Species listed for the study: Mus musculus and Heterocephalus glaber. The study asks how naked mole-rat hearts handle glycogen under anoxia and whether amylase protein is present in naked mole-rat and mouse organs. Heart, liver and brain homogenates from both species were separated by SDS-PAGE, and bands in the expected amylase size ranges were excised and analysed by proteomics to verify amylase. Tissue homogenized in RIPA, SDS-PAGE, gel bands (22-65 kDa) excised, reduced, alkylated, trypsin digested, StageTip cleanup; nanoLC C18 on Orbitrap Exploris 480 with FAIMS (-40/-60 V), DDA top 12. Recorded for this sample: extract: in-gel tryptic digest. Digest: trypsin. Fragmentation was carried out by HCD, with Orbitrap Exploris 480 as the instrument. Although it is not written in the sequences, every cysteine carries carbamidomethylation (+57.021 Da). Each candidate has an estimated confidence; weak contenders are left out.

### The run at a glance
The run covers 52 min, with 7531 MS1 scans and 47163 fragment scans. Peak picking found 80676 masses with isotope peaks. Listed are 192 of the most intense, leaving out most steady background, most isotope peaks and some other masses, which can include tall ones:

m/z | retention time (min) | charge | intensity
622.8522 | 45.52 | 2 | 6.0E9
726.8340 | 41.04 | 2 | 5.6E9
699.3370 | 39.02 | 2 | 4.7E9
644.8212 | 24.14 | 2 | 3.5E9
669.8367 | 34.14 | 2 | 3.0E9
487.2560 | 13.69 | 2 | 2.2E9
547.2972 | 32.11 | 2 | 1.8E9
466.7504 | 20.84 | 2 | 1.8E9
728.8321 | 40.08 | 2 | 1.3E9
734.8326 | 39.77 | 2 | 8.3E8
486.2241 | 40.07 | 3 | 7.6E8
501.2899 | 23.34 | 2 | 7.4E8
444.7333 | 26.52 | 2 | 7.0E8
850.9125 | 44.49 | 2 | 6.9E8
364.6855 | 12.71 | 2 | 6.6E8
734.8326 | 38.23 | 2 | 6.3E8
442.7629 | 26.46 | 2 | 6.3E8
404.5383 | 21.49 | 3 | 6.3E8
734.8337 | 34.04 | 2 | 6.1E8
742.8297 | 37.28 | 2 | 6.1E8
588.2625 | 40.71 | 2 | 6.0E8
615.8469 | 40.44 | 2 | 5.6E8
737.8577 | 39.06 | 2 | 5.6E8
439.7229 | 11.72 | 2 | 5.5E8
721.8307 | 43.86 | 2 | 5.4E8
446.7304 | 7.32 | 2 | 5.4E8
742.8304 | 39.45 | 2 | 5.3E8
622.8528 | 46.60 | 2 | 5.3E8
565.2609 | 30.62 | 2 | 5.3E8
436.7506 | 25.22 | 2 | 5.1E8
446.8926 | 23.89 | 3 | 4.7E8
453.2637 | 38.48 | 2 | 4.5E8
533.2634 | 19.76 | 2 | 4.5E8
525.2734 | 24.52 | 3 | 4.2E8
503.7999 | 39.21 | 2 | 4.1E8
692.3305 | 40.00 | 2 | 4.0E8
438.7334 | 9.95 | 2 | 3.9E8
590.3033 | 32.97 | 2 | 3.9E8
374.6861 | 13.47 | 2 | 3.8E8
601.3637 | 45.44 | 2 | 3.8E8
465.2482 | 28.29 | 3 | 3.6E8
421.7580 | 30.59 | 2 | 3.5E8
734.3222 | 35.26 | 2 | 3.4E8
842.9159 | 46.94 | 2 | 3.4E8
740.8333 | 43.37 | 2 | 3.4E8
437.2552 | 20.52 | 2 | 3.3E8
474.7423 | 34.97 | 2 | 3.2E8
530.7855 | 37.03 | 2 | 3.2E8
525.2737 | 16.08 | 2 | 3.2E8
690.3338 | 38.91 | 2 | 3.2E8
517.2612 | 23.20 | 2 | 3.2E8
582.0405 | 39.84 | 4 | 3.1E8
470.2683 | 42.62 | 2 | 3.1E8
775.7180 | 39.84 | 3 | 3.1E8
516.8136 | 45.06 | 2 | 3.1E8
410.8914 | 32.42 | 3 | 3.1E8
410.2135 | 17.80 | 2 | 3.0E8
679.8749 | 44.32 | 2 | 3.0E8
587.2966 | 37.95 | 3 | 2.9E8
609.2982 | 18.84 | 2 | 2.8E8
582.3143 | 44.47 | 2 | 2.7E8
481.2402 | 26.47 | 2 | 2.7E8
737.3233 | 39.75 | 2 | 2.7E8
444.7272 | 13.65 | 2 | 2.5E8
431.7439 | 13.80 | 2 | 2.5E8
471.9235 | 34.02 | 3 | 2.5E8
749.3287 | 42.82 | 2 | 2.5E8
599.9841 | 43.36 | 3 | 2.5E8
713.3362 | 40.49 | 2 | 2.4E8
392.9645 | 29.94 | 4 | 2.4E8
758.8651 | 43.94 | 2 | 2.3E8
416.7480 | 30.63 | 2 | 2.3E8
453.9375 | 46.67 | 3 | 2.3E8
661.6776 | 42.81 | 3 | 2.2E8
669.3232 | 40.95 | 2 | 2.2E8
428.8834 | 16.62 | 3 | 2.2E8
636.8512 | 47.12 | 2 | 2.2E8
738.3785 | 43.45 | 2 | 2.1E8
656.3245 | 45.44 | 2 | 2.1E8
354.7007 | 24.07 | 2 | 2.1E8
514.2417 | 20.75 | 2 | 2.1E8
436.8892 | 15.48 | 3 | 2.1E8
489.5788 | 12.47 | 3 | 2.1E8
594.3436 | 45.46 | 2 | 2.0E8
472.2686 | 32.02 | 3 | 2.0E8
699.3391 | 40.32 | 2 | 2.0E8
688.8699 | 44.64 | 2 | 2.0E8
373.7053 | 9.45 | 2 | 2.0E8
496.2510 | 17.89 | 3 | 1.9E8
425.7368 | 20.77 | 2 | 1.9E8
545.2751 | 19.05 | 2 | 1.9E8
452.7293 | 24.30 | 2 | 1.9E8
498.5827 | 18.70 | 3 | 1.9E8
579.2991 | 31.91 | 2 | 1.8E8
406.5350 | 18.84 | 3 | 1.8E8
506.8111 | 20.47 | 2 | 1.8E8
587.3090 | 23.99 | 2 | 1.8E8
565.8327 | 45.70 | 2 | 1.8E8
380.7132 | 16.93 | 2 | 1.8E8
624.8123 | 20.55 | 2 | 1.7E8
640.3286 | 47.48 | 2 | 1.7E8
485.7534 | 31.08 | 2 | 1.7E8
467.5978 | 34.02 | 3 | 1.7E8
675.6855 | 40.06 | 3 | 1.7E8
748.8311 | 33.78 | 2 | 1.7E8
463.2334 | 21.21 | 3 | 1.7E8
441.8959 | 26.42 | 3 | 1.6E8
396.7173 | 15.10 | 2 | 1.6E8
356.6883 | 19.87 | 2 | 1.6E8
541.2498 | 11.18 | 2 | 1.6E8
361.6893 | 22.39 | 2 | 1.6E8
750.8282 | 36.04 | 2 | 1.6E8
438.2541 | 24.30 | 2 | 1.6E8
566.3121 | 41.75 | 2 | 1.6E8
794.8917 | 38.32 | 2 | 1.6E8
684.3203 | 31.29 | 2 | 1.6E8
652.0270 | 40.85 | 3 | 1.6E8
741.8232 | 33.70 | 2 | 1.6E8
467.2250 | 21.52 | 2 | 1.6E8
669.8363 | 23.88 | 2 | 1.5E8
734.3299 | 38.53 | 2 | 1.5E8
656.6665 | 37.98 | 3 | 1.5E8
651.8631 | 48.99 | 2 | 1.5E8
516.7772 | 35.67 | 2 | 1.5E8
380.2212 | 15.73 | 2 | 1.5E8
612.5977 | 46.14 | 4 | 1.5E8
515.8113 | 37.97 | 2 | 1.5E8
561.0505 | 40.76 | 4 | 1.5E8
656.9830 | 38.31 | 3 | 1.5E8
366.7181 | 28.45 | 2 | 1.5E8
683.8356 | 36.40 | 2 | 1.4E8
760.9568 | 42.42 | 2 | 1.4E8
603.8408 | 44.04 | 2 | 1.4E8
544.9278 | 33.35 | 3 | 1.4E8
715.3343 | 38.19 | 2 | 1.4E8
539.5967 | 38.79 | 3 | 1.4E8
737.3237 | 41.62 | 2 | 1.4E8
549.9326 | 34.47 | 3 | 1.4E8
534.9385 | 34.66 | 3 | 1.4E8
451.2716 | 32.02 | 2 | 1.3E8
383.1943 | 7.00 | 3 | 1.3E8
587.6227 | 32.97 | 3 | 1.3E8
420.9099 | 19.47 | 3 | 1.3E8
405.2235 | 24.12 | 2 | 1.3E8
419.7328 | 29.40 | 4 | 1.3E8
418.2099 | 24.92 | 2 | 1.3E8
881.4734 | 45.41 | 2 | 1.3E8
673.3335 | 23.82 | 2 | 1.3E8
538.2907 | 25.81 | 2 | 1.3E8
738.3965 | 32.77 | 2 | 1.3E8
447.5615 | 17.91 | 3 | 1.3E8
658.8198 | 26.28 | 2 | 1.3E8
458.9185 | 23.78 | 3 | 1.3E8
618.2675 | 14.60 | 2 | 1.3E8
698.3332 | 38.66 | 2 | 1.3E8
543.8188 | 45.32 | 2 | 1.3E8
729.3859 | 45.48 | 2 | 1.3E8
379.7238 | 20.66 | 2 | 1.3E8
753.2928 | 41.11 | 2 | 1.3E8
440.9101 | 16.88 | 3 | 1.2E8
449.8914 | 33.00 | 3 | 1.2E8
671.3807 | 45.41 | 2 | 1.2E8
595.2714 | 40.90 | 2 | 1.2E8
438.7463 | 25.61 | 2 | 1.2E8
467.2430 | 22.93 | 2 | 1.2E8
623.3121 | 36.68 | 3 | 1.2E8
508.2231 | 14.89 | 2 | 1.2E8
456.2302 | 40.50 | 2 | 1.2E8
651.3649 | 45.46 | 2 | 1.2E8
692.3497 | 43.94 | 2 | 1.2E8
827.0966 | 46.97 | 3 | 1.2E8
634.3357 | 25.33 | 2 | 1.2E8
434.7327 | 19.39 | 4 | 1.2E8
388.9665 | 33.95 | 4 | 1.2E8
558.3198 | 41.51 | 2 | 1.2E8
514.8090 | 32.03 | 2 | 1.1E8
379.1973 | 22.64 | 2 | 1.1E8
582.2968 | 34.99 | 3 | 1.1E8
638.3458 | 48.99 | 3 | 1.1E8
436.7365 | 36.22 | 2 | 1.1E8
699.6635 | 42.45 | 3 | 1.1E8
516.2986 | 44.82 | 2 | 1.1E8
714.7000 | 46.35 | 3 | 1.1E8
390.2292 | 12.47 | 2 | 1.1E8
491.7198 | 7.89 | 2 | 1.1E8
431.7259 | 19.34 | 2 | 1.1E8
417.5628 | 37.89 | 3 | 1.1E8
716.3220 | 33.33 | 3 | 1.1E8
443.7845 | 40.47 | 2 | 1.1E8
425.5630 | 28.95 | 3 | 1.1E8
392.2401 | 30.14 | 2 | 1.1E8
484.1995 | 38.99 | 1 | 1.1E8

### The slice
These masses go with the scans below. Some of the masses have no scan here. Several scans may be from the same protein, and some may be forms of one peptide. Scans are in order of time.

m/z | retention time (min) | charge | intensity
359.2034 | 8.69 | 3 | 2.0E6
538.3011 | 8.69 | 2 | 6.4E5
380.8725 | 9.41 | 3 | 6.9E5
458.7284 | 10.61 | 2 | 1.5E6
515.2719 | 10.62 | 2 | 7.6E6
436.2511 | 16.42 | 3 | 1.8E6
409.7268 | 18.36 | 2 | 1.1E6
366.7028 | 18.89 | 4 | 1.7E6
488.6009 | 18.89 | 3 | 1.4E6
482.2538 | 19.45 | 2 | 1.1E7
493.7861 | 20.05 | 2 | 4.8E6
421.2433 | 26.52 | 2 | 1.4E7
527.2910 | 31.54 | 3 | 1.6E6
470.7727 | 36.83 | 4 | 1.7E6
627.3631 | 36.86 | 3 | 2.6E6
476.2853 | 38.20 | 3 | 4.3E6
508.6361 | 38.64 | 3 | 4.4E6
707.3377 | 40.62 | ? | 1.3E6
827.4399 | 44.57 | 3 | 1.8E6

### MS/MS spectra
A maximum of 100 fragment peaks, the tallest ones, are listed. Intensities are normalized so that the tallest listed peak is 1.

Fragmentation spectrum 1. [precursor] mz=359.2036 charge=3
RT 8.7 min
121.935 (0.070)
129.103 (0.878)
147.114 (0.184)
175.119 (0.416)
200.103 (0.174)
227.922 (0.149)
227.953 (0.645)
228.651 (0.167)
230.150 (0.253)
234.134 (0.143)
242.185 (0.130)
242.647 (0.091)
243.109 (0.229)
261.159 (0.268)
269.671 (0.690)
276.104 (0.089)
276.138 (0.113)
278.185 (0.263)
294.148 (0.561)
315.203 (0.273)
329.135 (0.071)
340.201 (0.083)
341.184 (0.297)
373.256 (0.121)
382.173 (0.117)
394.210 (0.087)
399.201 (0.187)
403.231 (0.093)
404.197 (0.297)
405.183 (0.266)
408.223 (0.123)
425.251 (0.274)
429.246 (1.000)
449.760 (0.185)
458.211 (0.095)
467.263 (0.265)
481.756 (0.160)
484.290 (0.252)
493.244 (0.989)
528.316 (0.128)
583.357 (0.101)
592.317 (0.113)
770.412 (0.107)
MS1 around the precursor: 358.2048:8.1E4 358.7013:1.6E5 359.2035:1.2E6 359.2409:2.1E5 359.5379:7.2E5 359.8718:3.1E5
Interpreted peaks: 147.11 = y1, 294.15 = y2, 493.24 = y4, 592.32 = y5, 481.76 = y8++, 242.19 = b2, 484.29 = b4, 242.65 = b4++, 583.36 = b5, 129.10 = y1-H2O, 230.15 = y2-CH4SO, 276.14 = y2-H2O, 404.20 = y3-H2O, 405.18 = y3-NH3, 429.25 = y4-CH4SO, 528.32 = y5-CH4SO, 770.41 = y7-CH4SO, 449.76 = y8-CH4SO++, 467.26 = b4-NH3, 234.13 = b4-NH3++
Assignment: LKNQVAQM(ox)K (99%)
From: C-1-tetrahydrofolate synthase, cytoplasmic (MTHFD1, A0A0P6K8T9, Heterocephalus glaber)

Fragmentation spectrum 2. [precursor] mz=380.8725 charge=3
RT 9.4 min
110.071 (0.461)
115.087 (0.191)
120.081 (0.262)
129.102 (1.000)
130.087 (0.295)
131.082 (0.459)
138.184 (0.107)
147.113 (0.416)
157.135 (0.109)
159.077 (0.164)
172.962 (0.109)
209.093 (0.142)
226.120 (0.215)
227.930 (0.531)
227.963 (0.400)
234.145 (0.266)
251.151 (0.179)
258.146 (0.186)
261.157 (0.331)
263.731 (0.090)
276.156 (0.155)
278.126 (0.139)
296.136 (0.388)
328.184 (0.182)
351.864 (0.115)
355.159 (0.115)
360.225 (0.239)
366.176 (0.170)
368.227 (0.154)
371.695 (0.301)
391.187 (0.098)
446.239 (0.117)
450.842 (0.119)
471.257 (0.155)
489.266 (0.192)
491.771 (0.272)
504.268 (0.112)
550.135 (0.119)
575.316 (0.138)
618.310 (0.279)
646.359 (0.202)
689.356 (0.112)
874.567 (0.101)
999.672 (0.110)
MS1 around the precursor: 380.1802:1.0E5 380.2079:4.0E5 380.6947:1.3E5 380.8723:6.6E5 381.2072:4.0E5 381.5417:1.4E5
Interpreted peaks: 147.11 = y1, 261.16 = y2, 131.08 = y2++, 360.23 = y3, 489.27 = y4, 491.77 = y8++, 328.18 = y8+++, 351.86 = y9+++, 159.08 = b2, 296.14 = b3, 129.10 = y1-H2O, 130.09 = y1-NH3, 471.26 = y4-H2O, 278.13 = b3-H2O, 366.18 = internal HLD, 110.07 = imm H
Assignment: SAHLDKEVNK (99%)
From: C-1-tetrahydrofolate synthase, cytoplasmic (MTHFD1, A0A0P6K8T9, Heterocephalus glaber)

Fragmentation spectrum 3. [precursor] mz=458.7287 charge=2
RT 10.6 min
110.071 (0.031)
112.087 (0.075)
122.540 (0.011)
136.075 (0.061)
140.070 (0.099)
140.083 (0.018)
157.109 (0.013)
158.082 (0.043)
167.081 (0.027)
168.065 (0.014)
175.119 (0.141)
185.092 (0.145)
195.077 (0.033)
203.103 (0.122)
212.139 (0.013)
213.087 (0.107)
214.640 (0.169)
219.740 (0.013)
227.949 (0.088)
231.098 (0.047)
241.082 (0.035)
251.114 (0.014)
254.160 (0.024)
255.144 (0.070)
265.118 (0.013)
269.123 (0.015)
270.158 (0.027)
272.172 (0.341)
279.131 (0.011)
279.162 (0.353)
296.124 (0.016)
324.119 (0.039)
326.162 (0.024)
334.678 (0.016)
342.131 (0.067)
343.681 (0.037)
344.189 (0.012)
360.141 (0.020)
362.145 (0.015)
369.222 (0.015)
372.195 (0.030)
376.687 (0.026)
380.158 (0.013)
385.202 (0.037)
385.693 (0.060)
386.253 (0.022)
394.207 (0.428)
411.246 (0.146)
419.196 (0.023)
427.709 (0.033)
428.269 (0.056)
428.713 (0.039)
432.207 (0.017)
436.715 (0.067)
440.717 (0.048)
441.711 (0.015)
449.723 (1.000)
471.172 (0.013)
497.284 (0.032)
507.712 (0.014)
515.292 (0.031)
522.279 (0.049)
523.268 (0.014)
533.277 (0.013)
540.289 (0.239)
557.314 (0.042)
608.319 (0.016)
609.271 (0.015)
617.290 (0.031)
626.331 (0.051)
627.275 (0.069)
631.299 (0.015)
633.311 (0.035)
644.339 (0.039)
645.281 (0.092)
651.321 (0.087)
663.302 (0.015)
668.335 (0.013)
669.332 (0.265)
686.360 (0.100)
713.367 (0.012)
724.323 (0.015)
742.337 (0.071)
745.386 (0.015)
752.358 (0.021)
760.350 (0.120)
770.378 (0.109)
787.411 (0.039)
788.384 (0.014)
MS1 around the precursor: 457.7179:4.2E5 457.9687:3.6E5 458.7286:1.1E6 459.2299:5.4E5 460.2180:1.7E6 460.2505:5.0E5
Interpreted peaks: 175.12 = y1, 272.17 = y2, 428.27 = y3, 557.31 = y4, 279.16 = y4++, 686.36 = y5, 343.68 = y5++, 787.41 = y6, 394.21 = y6++, 231.10 = b2, 360.14 = b3, 645.28 = b5, 742.34 = b6, 157.11 = y1-H2O, 254.16 = y2-H2O, 255.14 = y2-NH3, 411.25 = y3-NH3, 540.29 = y4-NH3, 270.16 = y4-H2O++, 669.33 = y5-NH3, 334.68 = y5-H2O++, 770.38 = y6-NH3, 385.20 = y6-H2O++, 385.69 = y6-NH3++, 213.09 = b2-H2O, 342.13 = b3-H2O, 471.17 = b4-H2O, 627.28 = b5-H2O, 724.32 = b6-H2O, 203.10 = a2, 617.29 = a5, 449.72 = precursor-H2O++, 112.09 = imm R-NH3
Assignment: ETEERPR (99%)
From: thioredoxin-dependent peroxiredoxin (PRDX4, G5BCE5, Heterocephalus glaber)

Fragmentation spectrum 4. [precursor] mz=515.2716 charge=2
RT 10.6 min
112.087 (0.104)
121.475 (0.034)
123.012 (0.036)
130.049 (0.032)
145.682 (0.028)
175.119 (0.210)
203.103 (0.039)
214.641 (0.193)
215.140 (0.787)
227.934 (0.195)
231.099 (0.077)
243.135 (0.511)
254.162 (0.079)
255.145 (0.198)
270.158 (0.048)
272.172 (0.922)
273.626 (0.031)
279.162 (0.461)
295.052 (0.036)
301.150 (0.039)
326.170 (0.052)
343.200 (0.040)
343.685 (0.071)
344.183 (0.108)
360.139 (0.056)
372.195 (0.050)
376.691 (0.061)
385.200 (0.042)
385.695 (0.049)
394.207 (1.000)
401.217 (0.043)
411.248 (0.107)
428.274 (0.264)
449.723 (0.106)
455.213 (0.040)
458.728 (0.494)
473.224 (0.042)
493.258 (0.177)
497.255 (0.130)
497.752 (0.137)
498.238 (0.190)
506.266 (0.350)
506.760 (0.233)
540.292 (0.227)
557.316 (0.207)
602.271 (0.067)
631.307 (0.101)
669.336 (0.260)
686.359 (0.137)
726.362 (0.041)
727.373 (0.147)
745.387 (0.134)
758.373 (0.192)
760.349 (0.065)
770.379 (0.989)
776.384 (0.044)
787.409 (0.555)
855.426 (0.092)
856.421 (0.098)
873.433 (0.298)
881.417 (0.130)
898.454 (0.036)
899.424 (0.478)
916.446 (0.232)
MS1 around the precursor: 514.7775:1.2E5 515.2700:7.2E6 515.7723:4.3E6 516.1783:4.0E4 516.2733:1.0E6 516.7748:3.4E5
Compared with scan 3, this peptide measures about 113.09 Da heavier. The two peak together, so the shorter may have broken off the longer in the ion source. Shared peaks include scan 3's y2, y3, y4, y4++, y5, y5++, y6 and y6++. Moved by the same mass: scan 3's b2 to 344.18 (b3 here), b3 to 473.22 (b4 here), b5 to 758.37 (b6 here), b6 to 855.43 (b7 here).
Interpreted peaks: 175.12 = y1, 272.17 = y2, 428.27 = y3, 557.32 = y4, 279.16 = y4++, 686.36 = y5, 343.69 = y5++, 787.41 = y6, 394.21 = y6++, 916.45 = y7, 458.73 = y7++, 243.14 = b2, 344.18 = b3, 473.22 = b4, 602.27 = b5, 758.37 = b6, 855.43 = b7, 254.16 = y2-H2O, 255.15 = y2-NH3, 411.25 = y3-NH3, 540.29 = y4-NH3, 270.16 = y4-H2O++, 669.34 = y5-NH3, 770.38 = y6-NH3, 385.20 = y6-H2O++, 385.70 = y6-NH3++, 899.42 = y7-NH3, 449.72 = y7-H2O++, 326.17 = b3-H2O, 455.21 = b4-H2O, 215.14 = a2, 506.27 = precursor-H2O++, 506.76 = precursor-NH3++, 203.10 = internal ET-CO, 231.10 = internal ET, 360.14 = internal ETE, 112.09 = imm R-NH3
Assignment: LETEERPR (99%)
From: thioredoxin-dependent peroxiredoxin (PRDX4, G5BCE5, Heterocephalus glaber)

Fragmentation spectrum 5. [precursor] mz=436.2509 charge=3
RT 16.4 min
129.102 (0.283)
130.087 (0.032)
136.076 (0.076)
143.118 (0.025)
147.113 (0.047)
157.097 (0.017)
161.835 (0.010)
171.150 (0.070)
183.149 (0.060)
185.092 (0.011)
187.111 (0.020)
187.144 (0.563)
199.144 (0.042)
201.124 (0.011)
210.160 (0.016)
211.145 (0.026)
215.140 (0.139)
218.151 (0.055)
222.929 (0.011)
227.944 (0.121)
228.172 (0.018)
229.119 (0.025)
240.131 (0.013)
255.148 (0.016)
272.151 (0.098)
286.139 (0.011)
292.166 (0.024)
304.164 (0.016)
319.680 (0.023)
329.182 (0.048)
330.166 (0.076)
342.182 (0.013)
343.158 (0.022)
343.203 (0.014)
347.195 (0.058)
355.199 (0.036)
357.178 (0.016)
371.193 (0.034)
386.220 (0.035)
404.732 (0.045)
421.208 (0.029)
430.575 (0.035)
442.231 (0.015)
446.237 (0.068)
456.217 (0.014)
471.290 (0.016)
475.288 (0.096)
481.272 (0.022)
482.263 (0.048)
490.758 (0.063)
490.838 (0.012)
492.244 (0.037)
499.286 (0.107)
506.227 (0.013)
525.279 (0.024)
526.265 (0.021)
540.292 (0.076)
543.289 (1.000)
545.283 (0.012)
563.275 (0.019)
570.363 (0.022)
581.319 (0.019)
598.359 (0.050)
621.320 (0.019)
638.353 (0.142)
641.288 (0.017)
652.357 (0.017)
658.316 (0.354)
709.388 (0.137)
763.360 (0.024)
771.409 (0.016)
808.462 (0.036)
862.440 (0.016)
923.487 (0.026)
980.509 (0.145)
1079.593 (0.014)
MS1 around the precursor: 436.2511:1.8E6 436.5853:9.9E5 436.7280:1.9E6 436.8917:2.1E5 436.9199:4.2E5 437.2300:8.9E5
Interpreted peaks: 147.11 = y1, 218.15 = y2, 347.20 = y3, 475.29 = y4, 638.35 = y5, 319.68 = y5++, 709.39 = y6, 355.20 = y6++, 808.46 = y7, 404.73 = y7++, 923.49 = y8, 980.51 = y9, 490.76 = y9++, 540.29 = y10++, 228.17 = b2, 499.29 = b5, 598.36 = b6, 129.10 = y1-H2O, 130.09 = y1-NH3, 201.12 = y2-NH3, 329.18 = y3-H2O, 330.17 = y3-NH3, 210.16 = b2-H2O, 211.15 = b2-NH3, 482.26 = b5-NH3, 570.36 = a6, 430.58 = precursor-NH3+++, 286.14 = internal DVA, 371.19 = internal VVGD, 421.21 = internal YKE, 492.24 = internal AYKE, 136.08 = imm Y
Assignment: KVVGDVAYKEAK (99%)
From: C-1-tetrahydrofolate synthase, cytoplasmic (MTHFD1, A0A0P6K8T9, Heterocephalus glaber)

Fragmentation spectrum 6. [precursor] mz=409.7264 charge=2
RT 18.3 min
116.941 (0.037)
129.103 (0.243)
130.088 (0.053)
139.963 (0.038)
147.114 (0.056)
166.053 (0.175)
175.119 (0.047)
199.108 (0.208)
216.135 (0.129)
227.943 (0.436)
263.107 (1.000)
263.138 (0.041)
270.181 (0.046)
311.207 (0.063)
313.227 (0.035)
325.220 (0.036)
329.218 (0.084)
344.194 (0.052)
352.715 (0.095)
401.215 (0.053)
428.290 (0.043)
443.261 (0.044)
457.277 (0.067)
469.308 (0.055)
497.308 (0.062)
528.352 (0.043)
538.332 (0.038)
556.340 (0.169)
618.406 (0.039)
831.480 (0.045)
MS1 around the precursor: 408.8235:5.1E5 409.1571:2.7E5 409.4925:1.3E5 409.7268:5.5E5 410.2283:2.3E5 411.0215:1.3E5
Interpreted peaks: 166.05 = y1, 263.11 = y2, 216.14 = b2, 329.22 = b3, 428.29 = b4, 556.34 = b6, 199.11 = b2-NH3, 311.21 = b3-H2O, 538.33 = b6-H2O, 528.35 = a6, 401.22 = precursor-NH3++, 270.18 = internal IVG
Assignment: SKIVGAPM(ox) (99%)
From: C-1-tetrahydrofolate synthase, cytoplasmic (MTHFD1, A0A0P6K8T9, Heterocephalus glaber)

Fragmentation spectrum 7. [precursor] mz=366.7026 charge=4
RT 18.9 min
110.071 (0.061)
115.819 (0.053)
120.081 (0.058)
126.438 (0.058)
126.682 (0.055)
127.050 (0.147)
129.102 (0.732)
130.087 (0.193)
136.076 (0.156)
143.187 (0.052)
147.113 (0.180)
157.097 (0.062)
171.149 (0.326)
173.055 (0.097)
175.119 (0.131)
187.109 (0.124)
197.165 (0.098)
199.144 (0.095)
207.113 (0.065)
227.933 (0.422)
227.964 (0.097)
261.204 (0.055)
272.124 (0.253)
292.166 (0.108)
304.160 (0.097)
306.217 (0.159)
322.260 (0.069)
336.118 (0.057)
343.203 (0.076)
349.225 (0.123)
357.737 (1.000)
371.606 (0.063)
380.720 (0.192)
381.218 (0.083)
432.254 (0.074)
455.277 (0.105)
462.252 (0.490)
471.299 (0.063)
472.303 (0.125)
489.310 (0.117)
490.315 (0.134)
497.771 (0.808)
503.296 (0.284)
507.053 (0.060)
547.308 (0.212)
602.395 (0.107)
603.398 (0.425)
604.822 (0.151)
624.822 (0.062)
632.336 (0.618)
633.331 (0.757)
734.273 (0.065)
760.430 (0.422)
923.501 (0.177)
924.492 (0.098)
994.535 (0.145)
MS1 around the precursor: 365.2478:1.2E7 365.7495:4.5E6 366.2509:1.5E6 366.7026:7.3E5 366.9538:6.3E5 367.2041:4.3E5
Interpreted peaks: 175.12 = y1, 304.16 = y2, 432.25 = y3, 503.30 = y4, 632.34 = y5, 760.43 = y6, 380.72 = y6++, 923.50 = y7, 462.25 = y7++, 994.54 = y8, 497.77 = y8++, 547.31 = y9++, 604.82 = y10++, 633.33 = y11++, 199.14 = b2, 624.82 = y11-NH3++, 171.15 = a2, 129.10 = internal VG-CO, 157.10 = internal VG, 173.06 = internal GD, 272.12 = internal VGD, 292.17 = internal YK, 136.08 = imm Y
Assignment: VVGDVAYKEAKER (99%)
From: C-1-tetrahydrofolate synthase, cytoplasmic (MTHFD1, A0A0P6K8T9, Heterocephalus glaber)

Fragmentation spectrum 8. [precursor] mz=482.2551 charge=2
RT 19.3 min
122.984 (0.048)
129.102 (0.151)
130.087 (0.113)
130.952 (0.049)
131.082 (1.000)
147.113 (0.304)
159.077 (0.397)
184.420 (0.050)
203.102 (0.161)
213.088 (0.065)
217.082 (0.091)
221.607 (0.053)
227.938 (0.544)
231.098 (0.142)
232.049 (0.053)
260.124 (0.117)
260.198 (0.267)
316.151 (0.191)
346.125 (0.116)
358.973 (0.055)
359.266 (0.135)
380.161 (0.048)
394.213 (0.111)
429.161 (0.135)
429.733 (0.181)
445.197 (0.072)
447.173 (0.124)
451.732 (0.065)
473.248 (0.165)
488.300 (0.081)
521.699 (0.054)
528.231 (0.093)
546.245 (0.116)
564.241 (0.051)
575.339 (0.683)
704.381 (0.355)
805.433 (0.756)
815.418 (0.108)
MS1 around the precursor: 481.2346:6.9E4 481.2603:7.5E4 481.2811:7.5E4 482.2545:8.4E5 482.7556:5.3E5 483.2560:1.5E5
Interpreted peaks: 147.11 = y1, 260.20 = y2, 359.27 = y3, 575.34 = y5, 704.38 = y6, 805.43 = y7, 159.08 = b2, 260.12 = b3, 129.10 = y1-H2O, 130.09 = y1-NH3, 394.21 = y7-H2O++, 429.73 = y8-H2O++, 131.08 = a2, 473.25 = precursor-H2O++, 203.10 = internal TE-CO, 213.09 = internal TE-H2O, 217.08 = internal ES, 231.10 = internal TE, 316.15 = internal SEV, 346.13 = internal ESE, 445.20 = internal ESEV, 447.17 = internal TESE
Assignment: SATESEVLK (99%)
From: C-1-tetrahydrofolate synthase, cytoplasmic (MTHFD1, A0A0P6K8T9, Heterocephalus glaber)

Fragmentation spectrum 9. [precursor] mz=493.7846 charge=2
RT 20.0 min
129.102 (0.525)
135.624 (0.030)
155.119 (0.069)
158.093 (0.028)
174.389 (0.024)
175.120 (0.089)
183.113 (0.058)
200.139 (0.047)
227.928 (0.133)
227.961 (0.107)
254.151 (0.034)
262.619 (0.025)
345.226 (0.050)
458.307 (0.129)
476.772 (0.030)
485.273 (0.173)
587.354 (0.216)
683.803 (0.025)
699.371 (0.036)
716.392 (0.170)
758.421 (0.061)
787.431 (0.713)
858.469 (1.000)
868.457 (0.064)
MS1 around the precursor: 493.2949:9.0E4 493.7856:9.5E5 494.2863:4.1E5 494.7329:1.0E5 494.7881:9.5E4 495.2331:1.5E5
Interpreted peaks: 175.12 = y1, 345.23 = y3, 458.31 = y4, 587.35 = y5, 716.39 = y6, 787.43 = y7, 858.47 = y8, 200.14 = b2, 699.37 = b7, 158.09 = y1-NH3, 183.11 = b2-NH3, 254.15 = b3-NH3, 485.27 = precursor-NH3++
Assignment: KAAEEIGIR (99%)
From: C-1-tetrahydrofolate synthase, cytoplasmic (MTHFD1, A0A0P6K8T9, Heterocephalus glaber)

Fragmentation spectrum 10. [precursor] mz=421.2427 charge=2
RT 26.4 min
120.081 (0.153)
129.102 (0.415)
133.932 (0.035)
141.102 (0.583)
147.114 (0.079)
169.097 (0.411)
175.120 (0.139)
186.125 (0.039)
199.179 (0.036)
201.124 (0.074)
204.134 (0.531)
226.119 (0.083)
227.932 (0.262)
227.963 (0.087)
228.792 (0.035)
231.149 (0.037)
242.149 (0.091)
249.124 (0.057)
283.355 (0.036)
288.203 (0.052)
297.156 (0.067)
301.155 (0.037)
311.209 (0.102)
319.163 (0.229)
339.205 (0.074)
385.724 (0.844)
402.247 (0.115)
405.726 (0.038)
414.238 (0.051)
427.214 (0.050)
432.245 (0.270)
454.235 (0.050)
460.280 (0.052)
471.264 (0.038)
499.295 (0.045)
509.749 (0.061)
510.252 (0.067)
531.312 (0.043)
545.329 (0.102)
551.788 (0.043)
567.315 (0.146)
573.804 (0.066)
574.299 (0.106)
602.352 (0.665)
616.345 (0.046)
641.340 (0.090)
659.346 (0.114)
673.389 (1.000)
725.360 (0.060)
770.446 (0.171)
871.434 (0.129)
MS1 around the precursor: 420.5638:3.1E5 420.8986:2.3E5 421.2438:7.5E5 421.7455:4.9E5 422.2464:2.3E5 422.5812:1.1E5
Interpreted peaks: 147.11 = y1, 204.13 = y2, 319.16 = y3, 432.25 = y4, 545.33 = y5, 602.35 = y6, 673.39 = y7, 770.45 = y8, 385.72 = y8++, 169.10 = b2, 297.16 = b4, 129.10 = y1-H2O, 186.13 = y2-H2O, 414.24 = y4-H2O, 141.10 = a2, 226.12 = internal PAG, 242.15 = internal AGI, 339.21 = internal PAGI, 567.32 = internal PAGILD
Assignment: APAGILDGK (99%)
From: C-1-tetrahydrofolate synthase, cytoplasmic (MTHFD1, A0A0P6K8T9, Heterocephalus glaber)

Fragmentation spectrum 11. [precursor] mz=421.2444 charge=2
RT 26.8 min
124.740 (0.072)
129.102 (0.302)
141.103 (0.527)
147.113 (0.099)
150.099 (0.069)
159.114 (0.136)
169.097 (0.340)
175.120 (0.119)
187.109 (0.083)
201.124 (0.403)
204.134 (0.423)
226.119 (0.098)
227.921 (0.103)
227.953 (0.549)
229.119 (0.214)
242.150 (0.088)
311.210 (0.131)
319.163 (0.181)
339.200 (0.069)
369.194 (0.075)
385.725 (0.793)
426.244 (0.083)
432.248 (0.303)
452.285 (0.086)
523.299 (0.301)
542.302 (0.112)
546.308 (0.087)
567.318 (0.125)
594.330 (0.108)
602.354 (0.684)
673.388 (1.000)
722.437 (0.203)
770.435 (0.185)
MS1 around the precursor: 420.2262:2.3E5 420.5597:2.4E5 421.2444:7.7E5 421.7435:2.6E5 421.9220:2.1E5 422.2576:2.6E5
Same precursor as scan 10 and at about the same time. Shared peaks include scan 10's y1, y2, y3, y4, y6, y7, y8 and y8++.
Interpreted peaks: 147.11 = y1, 204.13 = y2, 319.16 = y3, 432.25 = y4, 602.35 = y6, 673.39 = y7, 770.44 = y8, 385.73 = y8++, 169.10 = b2, 129.10 = y1-H2O, 187.11 = y2-NH3, 141.10 = a2, 201.12 = internal LD-CO, 226.12 = internal PAG, 229.12 = internal LD, 242.15 = internal AGI, 452.29 = internal PAGIL, 567.32 = internal PAGILD
Assignment: APAGILDGK (99%)
From: C-1-tetrahydrofolate synthase, cytoplasmic (MTHFD1, A0A0P6K8T9, Heterocephalus glaber)

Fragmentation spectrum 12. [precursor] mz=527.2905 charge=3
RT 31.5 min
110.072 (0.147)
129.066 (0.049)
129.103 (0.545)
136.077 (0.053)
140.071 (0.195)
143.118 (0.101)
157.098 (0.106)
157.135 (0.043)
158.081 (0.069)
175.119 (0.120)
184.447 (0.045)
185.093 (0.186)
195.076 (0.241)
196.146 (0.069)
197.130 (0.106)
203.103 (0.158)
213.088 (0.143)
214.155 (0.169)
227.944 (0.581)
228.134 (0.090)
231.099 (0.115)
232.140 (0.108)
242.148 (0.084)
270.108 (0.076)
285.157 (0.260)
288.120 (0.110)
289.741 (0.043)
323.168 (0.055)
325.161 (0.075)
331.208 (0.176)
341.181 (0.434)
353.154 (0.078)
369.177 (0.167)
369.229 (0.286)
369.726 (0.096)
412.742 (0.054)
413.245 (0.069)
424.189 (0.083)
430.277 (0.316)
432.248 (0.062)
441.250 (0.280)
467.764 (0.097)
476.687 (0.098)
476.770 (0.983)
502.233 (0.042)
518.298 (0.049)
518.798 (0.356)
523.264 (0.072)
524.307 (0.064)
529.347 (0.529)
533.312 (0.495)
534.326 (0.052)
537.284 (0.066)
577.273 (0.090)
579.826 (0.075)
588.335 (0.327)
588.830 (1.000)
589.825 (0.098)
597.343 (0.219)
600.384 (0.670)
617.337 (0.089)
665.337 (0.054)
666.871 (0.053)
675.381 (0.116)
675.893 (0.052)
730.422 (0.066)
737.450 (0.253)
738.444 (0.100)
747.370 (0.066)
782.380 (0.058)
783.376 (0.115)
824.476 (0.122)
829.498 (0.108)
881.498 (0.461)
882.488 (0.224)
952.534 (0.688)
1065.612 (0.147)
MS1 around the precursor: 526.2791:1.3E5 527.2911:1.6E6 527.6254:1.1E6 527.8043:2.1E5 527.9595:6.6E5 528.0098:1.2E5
Interpreted peaks: 175.12 = y1, 232.14 = y2, 331.21 = y3, 430.28 = y4, 529.35 = y5, 600.38 = y6, 737.45 = y7, 369.23 = y7++, 824.48 = y8, 412.74 = y8++, 881.50 = y9, 441.25 = y9++, 952.53 = y10, 476.77 = y10++, 1065.61 = y11, 533.31 = y11++, 597.34 = y12++, 675.38 = y14++, 231.10 = b2, 288.12 = b3, 432.25 = y9-H2O++, 467.76 = y10-H2O++, 524.31 = y11-H2O++, 588.34 = y12-H2O++, 588.83 = y12-NH3++, 666.87 = y14-NH3++, 213.09 = b2-H2O, 270.11 = b3-H2O, 369.18 = b4-H2O, 203.10 = a2, 129.07 = internal AG, 129.10 = internal GV-CO, 157.10 = internal GV, 214.16 = internal QI-CO, 228.13 = internal VQ, 242.15 = internal QI, 285.16 = internal GVQ, 110.07 = imm H
Assignment: ETGVQIAGSHAVVVGR (99%)
From: C-1-tetrahydrofolate synthase, cytoplasmic (MTHFD1, A0A0P6K8T9, Heterocephalus glaber)

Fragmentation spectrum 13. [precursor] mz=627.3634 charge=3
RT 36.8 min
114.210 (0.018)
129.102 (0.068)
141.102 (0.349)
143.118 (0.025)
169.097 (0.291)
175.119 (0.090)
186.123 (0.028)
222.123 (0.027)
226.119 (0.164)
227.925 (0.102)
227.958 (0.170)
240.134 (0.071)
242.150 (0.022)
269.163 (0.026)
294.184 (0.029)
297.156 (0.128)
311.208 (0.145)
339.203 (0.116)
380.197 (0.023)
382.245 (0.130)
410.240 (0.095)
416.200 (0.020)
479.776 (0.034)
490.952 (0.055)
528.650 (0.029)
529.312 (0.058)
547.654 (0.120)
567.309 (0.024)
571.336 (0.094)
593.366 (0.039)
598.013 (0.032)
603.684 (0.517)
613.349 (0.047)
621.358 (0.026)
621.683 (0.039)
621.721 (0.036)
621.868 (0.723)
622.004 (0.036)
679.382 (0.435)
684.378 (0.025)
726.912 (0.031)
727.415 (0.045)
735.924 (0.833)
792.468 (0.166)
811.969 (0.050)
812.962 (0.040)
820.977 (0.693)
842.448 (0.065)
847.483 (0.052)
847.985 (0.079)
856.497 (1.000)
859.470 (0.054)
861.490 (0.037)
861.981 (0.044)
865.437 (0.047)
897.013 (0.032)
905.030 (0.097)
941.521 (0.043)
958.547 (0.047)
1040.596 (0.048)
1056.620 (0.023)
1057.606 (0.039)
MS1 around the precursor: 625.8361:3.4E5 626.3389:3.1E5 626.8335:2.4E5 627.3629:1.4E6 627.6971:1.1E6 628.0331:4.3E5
Against scan 10, this peptide measures about 1038.60 Da heavier. Recurring here: scan 10's b2 and b4. Moved by the same mass, divided by the ion's charge: scan 10's y8++ to 905.03 (y17++ here).
Interpreted peaks: 175.12 = y1, 859.47 = y7, 958.55 = y8, 479.78 = y8++, 1057.61 = y9, 529.31 = y9++, 621.87 = y11++, 679.38 = y12++, 735.92 = y13++, 792.47 = y14++, 820.98 = y15++, 547.65 = y15+++, 856.50 = y16++, 571.34 = y16+++, 905.03 = y17++, 603.68 = y17+++, 169.10 = b2, 240.13 = b3, 297.16 = b4, 410.24 = b5, 684.38 = y5-NH3, 842.45 = y7-NH3, 941.52 = y8-NH3, 1040.60 = y9-NH3, 613.35 = y11-NH3++, 726.91 = y13-H2O++, 727.42 = y13-NH3++, 811.97 = y15-H2O++, 847.48 = y16-H2O++, 847.99 = y16-NH3++, 222.12 = b3-H2O, 141.10 = a2, 269.16 = a4, 382.25 = a5, 621.36 = precursor-H2O+++, 621.68 = precursor-NH3+++, 186.12 = internal GK, 226.12 = internal PAG, 242.15 = internal QI, 339.20 = internal PAGI
Assignment: APAGILDGKVVSAQIRER (99%)
From: C-1-tetrahydrofolate synthase, cytoplasmic (MTHFD1, A0A0P6K8T9, Heterocephalus glaber)

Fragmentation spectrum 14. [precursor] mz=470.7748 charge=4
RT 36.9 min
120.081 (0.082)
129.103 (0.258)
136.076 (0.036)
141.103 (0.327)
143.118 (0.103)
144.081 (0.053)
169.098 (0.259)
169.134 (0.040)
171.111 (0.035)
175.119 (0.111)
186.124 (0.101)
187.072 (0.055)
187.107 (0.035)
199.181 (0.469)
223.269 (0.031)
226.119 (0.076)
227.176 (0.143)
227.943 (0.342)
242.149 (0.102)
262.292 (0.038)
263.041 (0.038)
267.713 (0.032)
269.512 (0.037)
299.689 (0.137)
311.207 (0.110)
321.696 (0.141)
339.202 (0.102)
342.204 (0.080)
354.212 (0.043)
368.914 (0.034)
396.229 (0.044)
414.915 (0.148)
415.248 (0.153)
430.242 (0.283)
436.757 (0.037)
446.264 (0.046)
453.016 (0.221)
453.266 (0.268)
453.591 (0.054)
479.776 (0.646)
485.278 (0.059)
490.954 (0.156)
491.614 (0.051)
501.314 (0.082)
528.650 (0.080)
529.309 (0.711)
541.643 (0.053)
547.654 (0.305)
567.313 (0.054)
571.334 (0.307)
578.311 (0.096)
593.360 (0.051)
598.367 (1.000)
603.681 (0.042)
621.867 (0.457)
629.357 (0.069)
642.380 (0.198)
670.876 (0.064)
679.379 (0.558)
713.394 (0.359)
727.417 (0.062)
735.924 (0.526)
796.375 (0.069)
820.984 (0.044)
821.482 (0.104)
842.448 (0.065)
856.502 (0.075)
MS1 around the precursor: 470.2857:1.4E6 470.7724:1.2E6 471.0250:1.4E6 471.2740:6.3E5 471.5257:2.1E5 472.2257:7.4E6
The same neutral mass as scan 13, in a different charge state and at about the same time. Shared peaks include scan 13's y11++, y12++, y13++, y15++, y15+++, y16++, y16+++ and y17+++.
Interpreted peaks: 175.12 = y1, 430.24 = y7++, 479.78 = y8++, 529.31 = y9++, 593.36 = y10++, 621.87 = y11++, 414.92 = y11+++, 679.38 = y12++, 735.92 = y13++, 490.95 = y13+++, 528.65 = y14+++, 820.98 = y15++, 547.65 = y15+++, 856.50 = y16++, 571.33 = y16+++, 603.68 = y17+++, 453.02 = y17++++, 169.10 = b2, 342.20 = y5-H2O++, 842.45 = y7-NH3, 670.88 = y12-NH3++, 727.42 = y13-NH3++, 453.27 = b10-NH3++, 141.10 = a2, 186.12 = internal GK, 187.11 = internal VS, 199.18 = internal IL-CO, 226.12 = internal PAG, 227.18 = internal IL, 242.15 = internal QI, 339.20 = internal PAGI, 567.31 = internal PAGILD, 415.25 = y11+++ isotope
Assignment: APAGILDGKVVSAQIRER (99%)
From: C-1-tetrahydrofolate synthase, cytoplasmic (MTHFD1, A0A0P6K8T9, Heterocephalus glaber)

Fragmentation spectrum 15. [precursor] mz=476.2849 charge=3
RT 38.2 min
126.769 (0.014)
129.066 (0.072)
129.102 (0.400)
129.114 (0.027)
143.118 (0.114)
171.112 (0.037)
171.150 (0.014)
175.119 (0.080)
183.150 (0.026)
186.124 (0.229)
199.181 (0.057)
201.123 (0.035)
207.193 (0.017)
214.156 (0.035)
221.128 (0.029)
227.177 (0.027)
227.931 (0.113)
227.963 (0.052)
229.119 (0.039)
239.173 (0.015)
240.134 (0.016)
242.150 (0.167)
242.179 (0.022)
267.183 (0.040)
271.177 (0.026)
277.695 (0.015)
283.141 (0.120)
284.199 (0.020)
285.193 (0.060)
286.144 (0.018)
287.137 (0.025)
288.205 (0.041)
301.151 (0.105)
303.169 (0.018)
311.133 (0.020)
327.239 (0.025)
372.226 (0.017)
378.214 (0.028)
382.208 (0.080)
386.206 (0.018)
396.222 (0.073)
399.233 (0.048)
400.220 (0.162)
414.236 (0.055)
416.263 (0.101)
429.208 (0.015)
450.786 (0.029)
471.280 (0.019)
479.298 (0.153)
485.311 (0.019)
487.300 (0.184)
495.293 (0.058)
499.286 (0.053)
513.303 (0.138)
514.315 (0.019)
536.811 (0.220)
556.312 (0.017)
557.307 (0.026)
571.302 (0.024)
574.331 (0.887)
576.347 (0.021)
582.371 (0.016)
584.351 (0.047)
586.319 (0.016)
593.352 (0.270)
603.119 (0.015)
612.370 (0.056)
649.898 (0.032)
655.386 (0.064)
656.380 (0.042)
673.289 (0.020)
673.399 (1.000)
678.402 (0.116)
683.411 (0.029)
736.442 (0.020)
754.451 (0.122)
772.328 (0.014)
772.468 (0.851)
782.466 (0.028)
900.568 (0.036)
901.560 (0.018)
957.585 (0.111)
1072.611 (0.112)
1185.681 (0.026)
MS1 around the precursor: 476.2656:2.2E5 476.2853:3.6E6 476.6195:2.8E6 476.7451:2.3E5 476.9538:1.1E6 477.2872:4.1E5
Interpreted peaks: 175.12 = y1, 288.21 = y2, 416.26 = y3, 487.30 = y4, 574.33 = y5, 673.40 = y6, 772.47 = y7, 900.57 = y8, 450.79 = y8++, 957.59 = y9, 479.30 = y9++, 1072.61 = y10, 536.81 = y10++, 593.35 = y11++, 649.90 = y12++, 678.40 = y13++, 129.07 = b2, 242.15 = b3, 655.39 = b7, 754.45 = b8, 271.18 = y2-NH3, 399.23 = y3-NH3, 557.31 = y5-NH3, 656.38 = y6-NH3, 584.35 = y11-H2O++, 736.44 = b8-H2O, 214.16 = a3, 143.12 = internal GI-CO, 171.11 = internal GI, 186.12 = internal GK, 199.18 = internal IL-CO, 201.12 = internal LD-CO, 227.18 = internal IL, 229.12 = internal LD, 284.20 = internal GIL, 285.19 = internal GKV, 287.14 = internal SAQ, 301.15 = internal DGK, 327.24 = internal KVV, 386.21 = internal VSAQ, 400.22 = internal DGKV, 414.24 = internal LDGK, 129.11 = imm R
Assignment: AGILDGKVVSAQIR (99%)
From: C-1-tetrahydrofolate synthase, cytoplasmic (MTHFD1, A0A0P6K8T9, Heterocephalus glaber)

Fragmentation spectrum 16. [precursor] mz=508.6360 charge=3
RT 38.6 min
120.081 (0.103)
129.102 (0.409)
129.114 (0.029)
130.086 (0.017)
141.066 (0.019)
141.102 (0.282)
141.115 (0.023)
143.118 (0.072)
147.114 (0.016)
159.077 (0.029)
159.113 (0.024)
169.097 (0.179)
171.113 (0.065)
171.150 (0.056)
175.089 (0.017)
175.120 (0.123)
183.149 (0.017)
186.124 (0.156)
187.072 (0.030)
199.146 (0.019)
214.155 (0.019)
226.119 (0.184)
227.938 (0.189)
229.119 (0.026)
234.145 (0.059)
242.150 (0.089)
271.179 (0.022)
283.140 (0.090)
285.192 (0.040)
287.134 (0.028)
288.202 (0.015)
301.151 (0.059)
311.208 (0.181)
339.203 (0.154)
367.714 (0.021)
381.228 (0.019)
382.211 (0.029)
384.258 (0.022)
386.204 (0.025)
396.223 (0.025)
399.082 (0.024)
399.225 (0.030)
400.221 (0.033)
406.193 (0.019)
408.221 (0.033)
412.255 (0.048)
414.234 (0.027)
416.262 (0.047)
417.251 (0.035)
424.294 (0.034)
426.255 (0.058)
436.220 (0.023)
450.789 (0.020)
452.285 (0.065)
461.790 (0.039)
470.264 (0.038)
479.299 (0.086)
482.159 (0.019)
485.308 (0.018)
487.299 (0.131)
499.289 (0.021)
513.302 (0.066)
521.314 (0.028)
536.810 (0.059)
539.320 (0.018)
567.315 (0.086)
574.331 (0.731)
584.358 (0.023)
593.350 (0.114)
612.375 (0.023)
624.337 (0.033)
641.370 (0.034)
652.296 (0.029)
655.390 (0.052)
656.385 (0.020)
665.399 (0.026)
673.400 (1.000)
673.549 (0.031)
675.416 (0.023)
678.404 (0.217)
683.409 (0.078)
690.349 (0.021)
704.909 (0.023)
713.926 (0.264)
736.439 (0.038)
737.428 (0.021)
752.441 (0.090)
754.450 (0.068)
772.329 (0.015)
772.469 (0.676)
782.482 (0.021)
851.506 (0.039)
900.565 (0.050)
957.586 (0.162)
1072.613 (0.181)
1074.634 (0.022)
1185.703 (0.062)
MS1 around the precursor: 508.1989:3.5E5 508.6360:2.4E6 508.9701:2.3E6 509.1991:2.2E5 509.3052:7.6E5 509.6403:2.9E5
Relative to scan 15, this peptide measures about 97.05 Da heavier. Shared peaks include that scan's y8, y8++, y9, y9++, y10, y10++, y11++ and y13++. Moved by the same mass: scan 15's b2 to 226.12 (b3 here), b3 to 339.20 (b4 here), b8 to 851.51 (b9 here).
Interpreted peaks: 175.12 = y1, 288.20 = y2, 416.26 = y3, 487.30 = y4, 574.33 = y5, 673.40 = y6, 772.47 = y7, 900.57 = y8, 450.79 = y8++, 957.59 = y9, 479.30 = y9++, 1072.61 = y10, 536.81 = y10++, 1185.70 = y11, 593.35 = y11++, 678.40 = y13++, 713.93 = y14++, 169.10 = b2, 226.12 = b3, 339.20 = b4, 452.29 = b5, 567.32 = b6, 624.34 = b7, 851.51 = b9, 426.26 = b9++, 271.18 = y2-NH3, 655.39 = y6-H2O, 367.71 = b8-H2O++, 417.25 = b9-H2O++, 141.10 = a2, 311.21 = a4, 424.29 = a5, 539.32 = a6, 141.07 = internal SA-H2O, 143.12 = internal GI-CO, 159.08 = internal SA, 171.11 = internal GI, 171.15 = internal VV-CO, 186.12 = internal GK, 199.15 = internal VV, 214.16 = internal QI-CO, 229.12 = internal LD, 242.15 = internal QI, 285.19 = internal GKV, 287.13 = internal SAQ, 301.15 = internal DGK, 386.20 = internal VSAQ, 399.23 = internal GILD, 400.22 = internal DGKV, 414.23 = internal LDGK, 129.11 = imm R
Assignment: PAGILDGKVVSAQIR (99%)
From: C-1-tetrahydrofolate synthase, cytoplasmic (MTHFD1, A0A0P6K8T9, Heterocephalus glaber)

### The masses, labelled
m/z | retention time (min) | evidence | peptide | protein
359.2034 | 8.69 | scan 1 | LKNQVAQM(ox)K | MTHFD1
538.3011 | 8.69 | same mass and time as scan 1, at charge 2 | LKNQVAQM(ox)K | MTHFD1
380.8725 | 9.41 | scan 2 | SAHLDKEVNK | MTHFD1
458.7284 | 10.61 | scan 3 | ETEERPR | PRDX4
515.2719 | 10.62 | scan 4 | LETEERPR | PRDX4
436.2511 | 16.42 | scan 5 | KVVGDVAYKEAK | MTHFD1
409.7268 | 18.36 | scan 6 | SKIVGAPM(ox) | MTHFD1
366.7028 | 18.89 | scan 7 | VVGDVAYKEAKER | MTHFD1
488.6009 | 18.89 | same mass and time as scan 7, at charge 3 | VVGDVAYKEAKER | MTHFD1
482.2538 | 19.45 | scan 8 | SATESEVLK | MTHFD1
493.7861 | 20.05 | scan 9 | KAAEEIGIR | MTHFD1
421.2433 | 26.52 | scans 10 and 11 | APAGILDGK | MTHFD1
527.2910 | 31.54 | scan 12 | ETGVQIAGSHAVVVGR | MTHFD1
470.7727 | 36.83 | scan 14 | APAGILDGKVVSAQIRER | MTHFD1
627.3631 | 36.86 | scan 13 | APAGILDGKVVSAQIRER | MTHFD1
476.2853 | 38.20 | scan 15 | AGILDGKVVSAQIR | MTHFD1
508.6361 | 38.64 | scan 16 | PAGILDGKVVSAQIR | MTHFD1
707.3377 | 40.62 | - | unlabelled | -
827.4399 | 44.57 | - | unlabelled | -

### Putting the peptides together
- Scans 1, 2, 5, 6, 7, 8, 9, 10, 11, 12, 13, 14, 15 and 16: 12 peptides of C-1-tetrahydrofolate synthase, cytoplasmic (MTHFD1, A0A0P6K8T9, Heterocephalus glaber). These scans cover residues 2-28, 58-66, 75-83, 158-181, 199-208 and 251-264 of its 935 residues.
- Scans 3 and 4: 2 peptides of thioredoxin-dependent peroxiredoxin (PRDX4, G5BCE5, Heterocephalus glaber). These scans cover residues 37-44 of its 270 residues.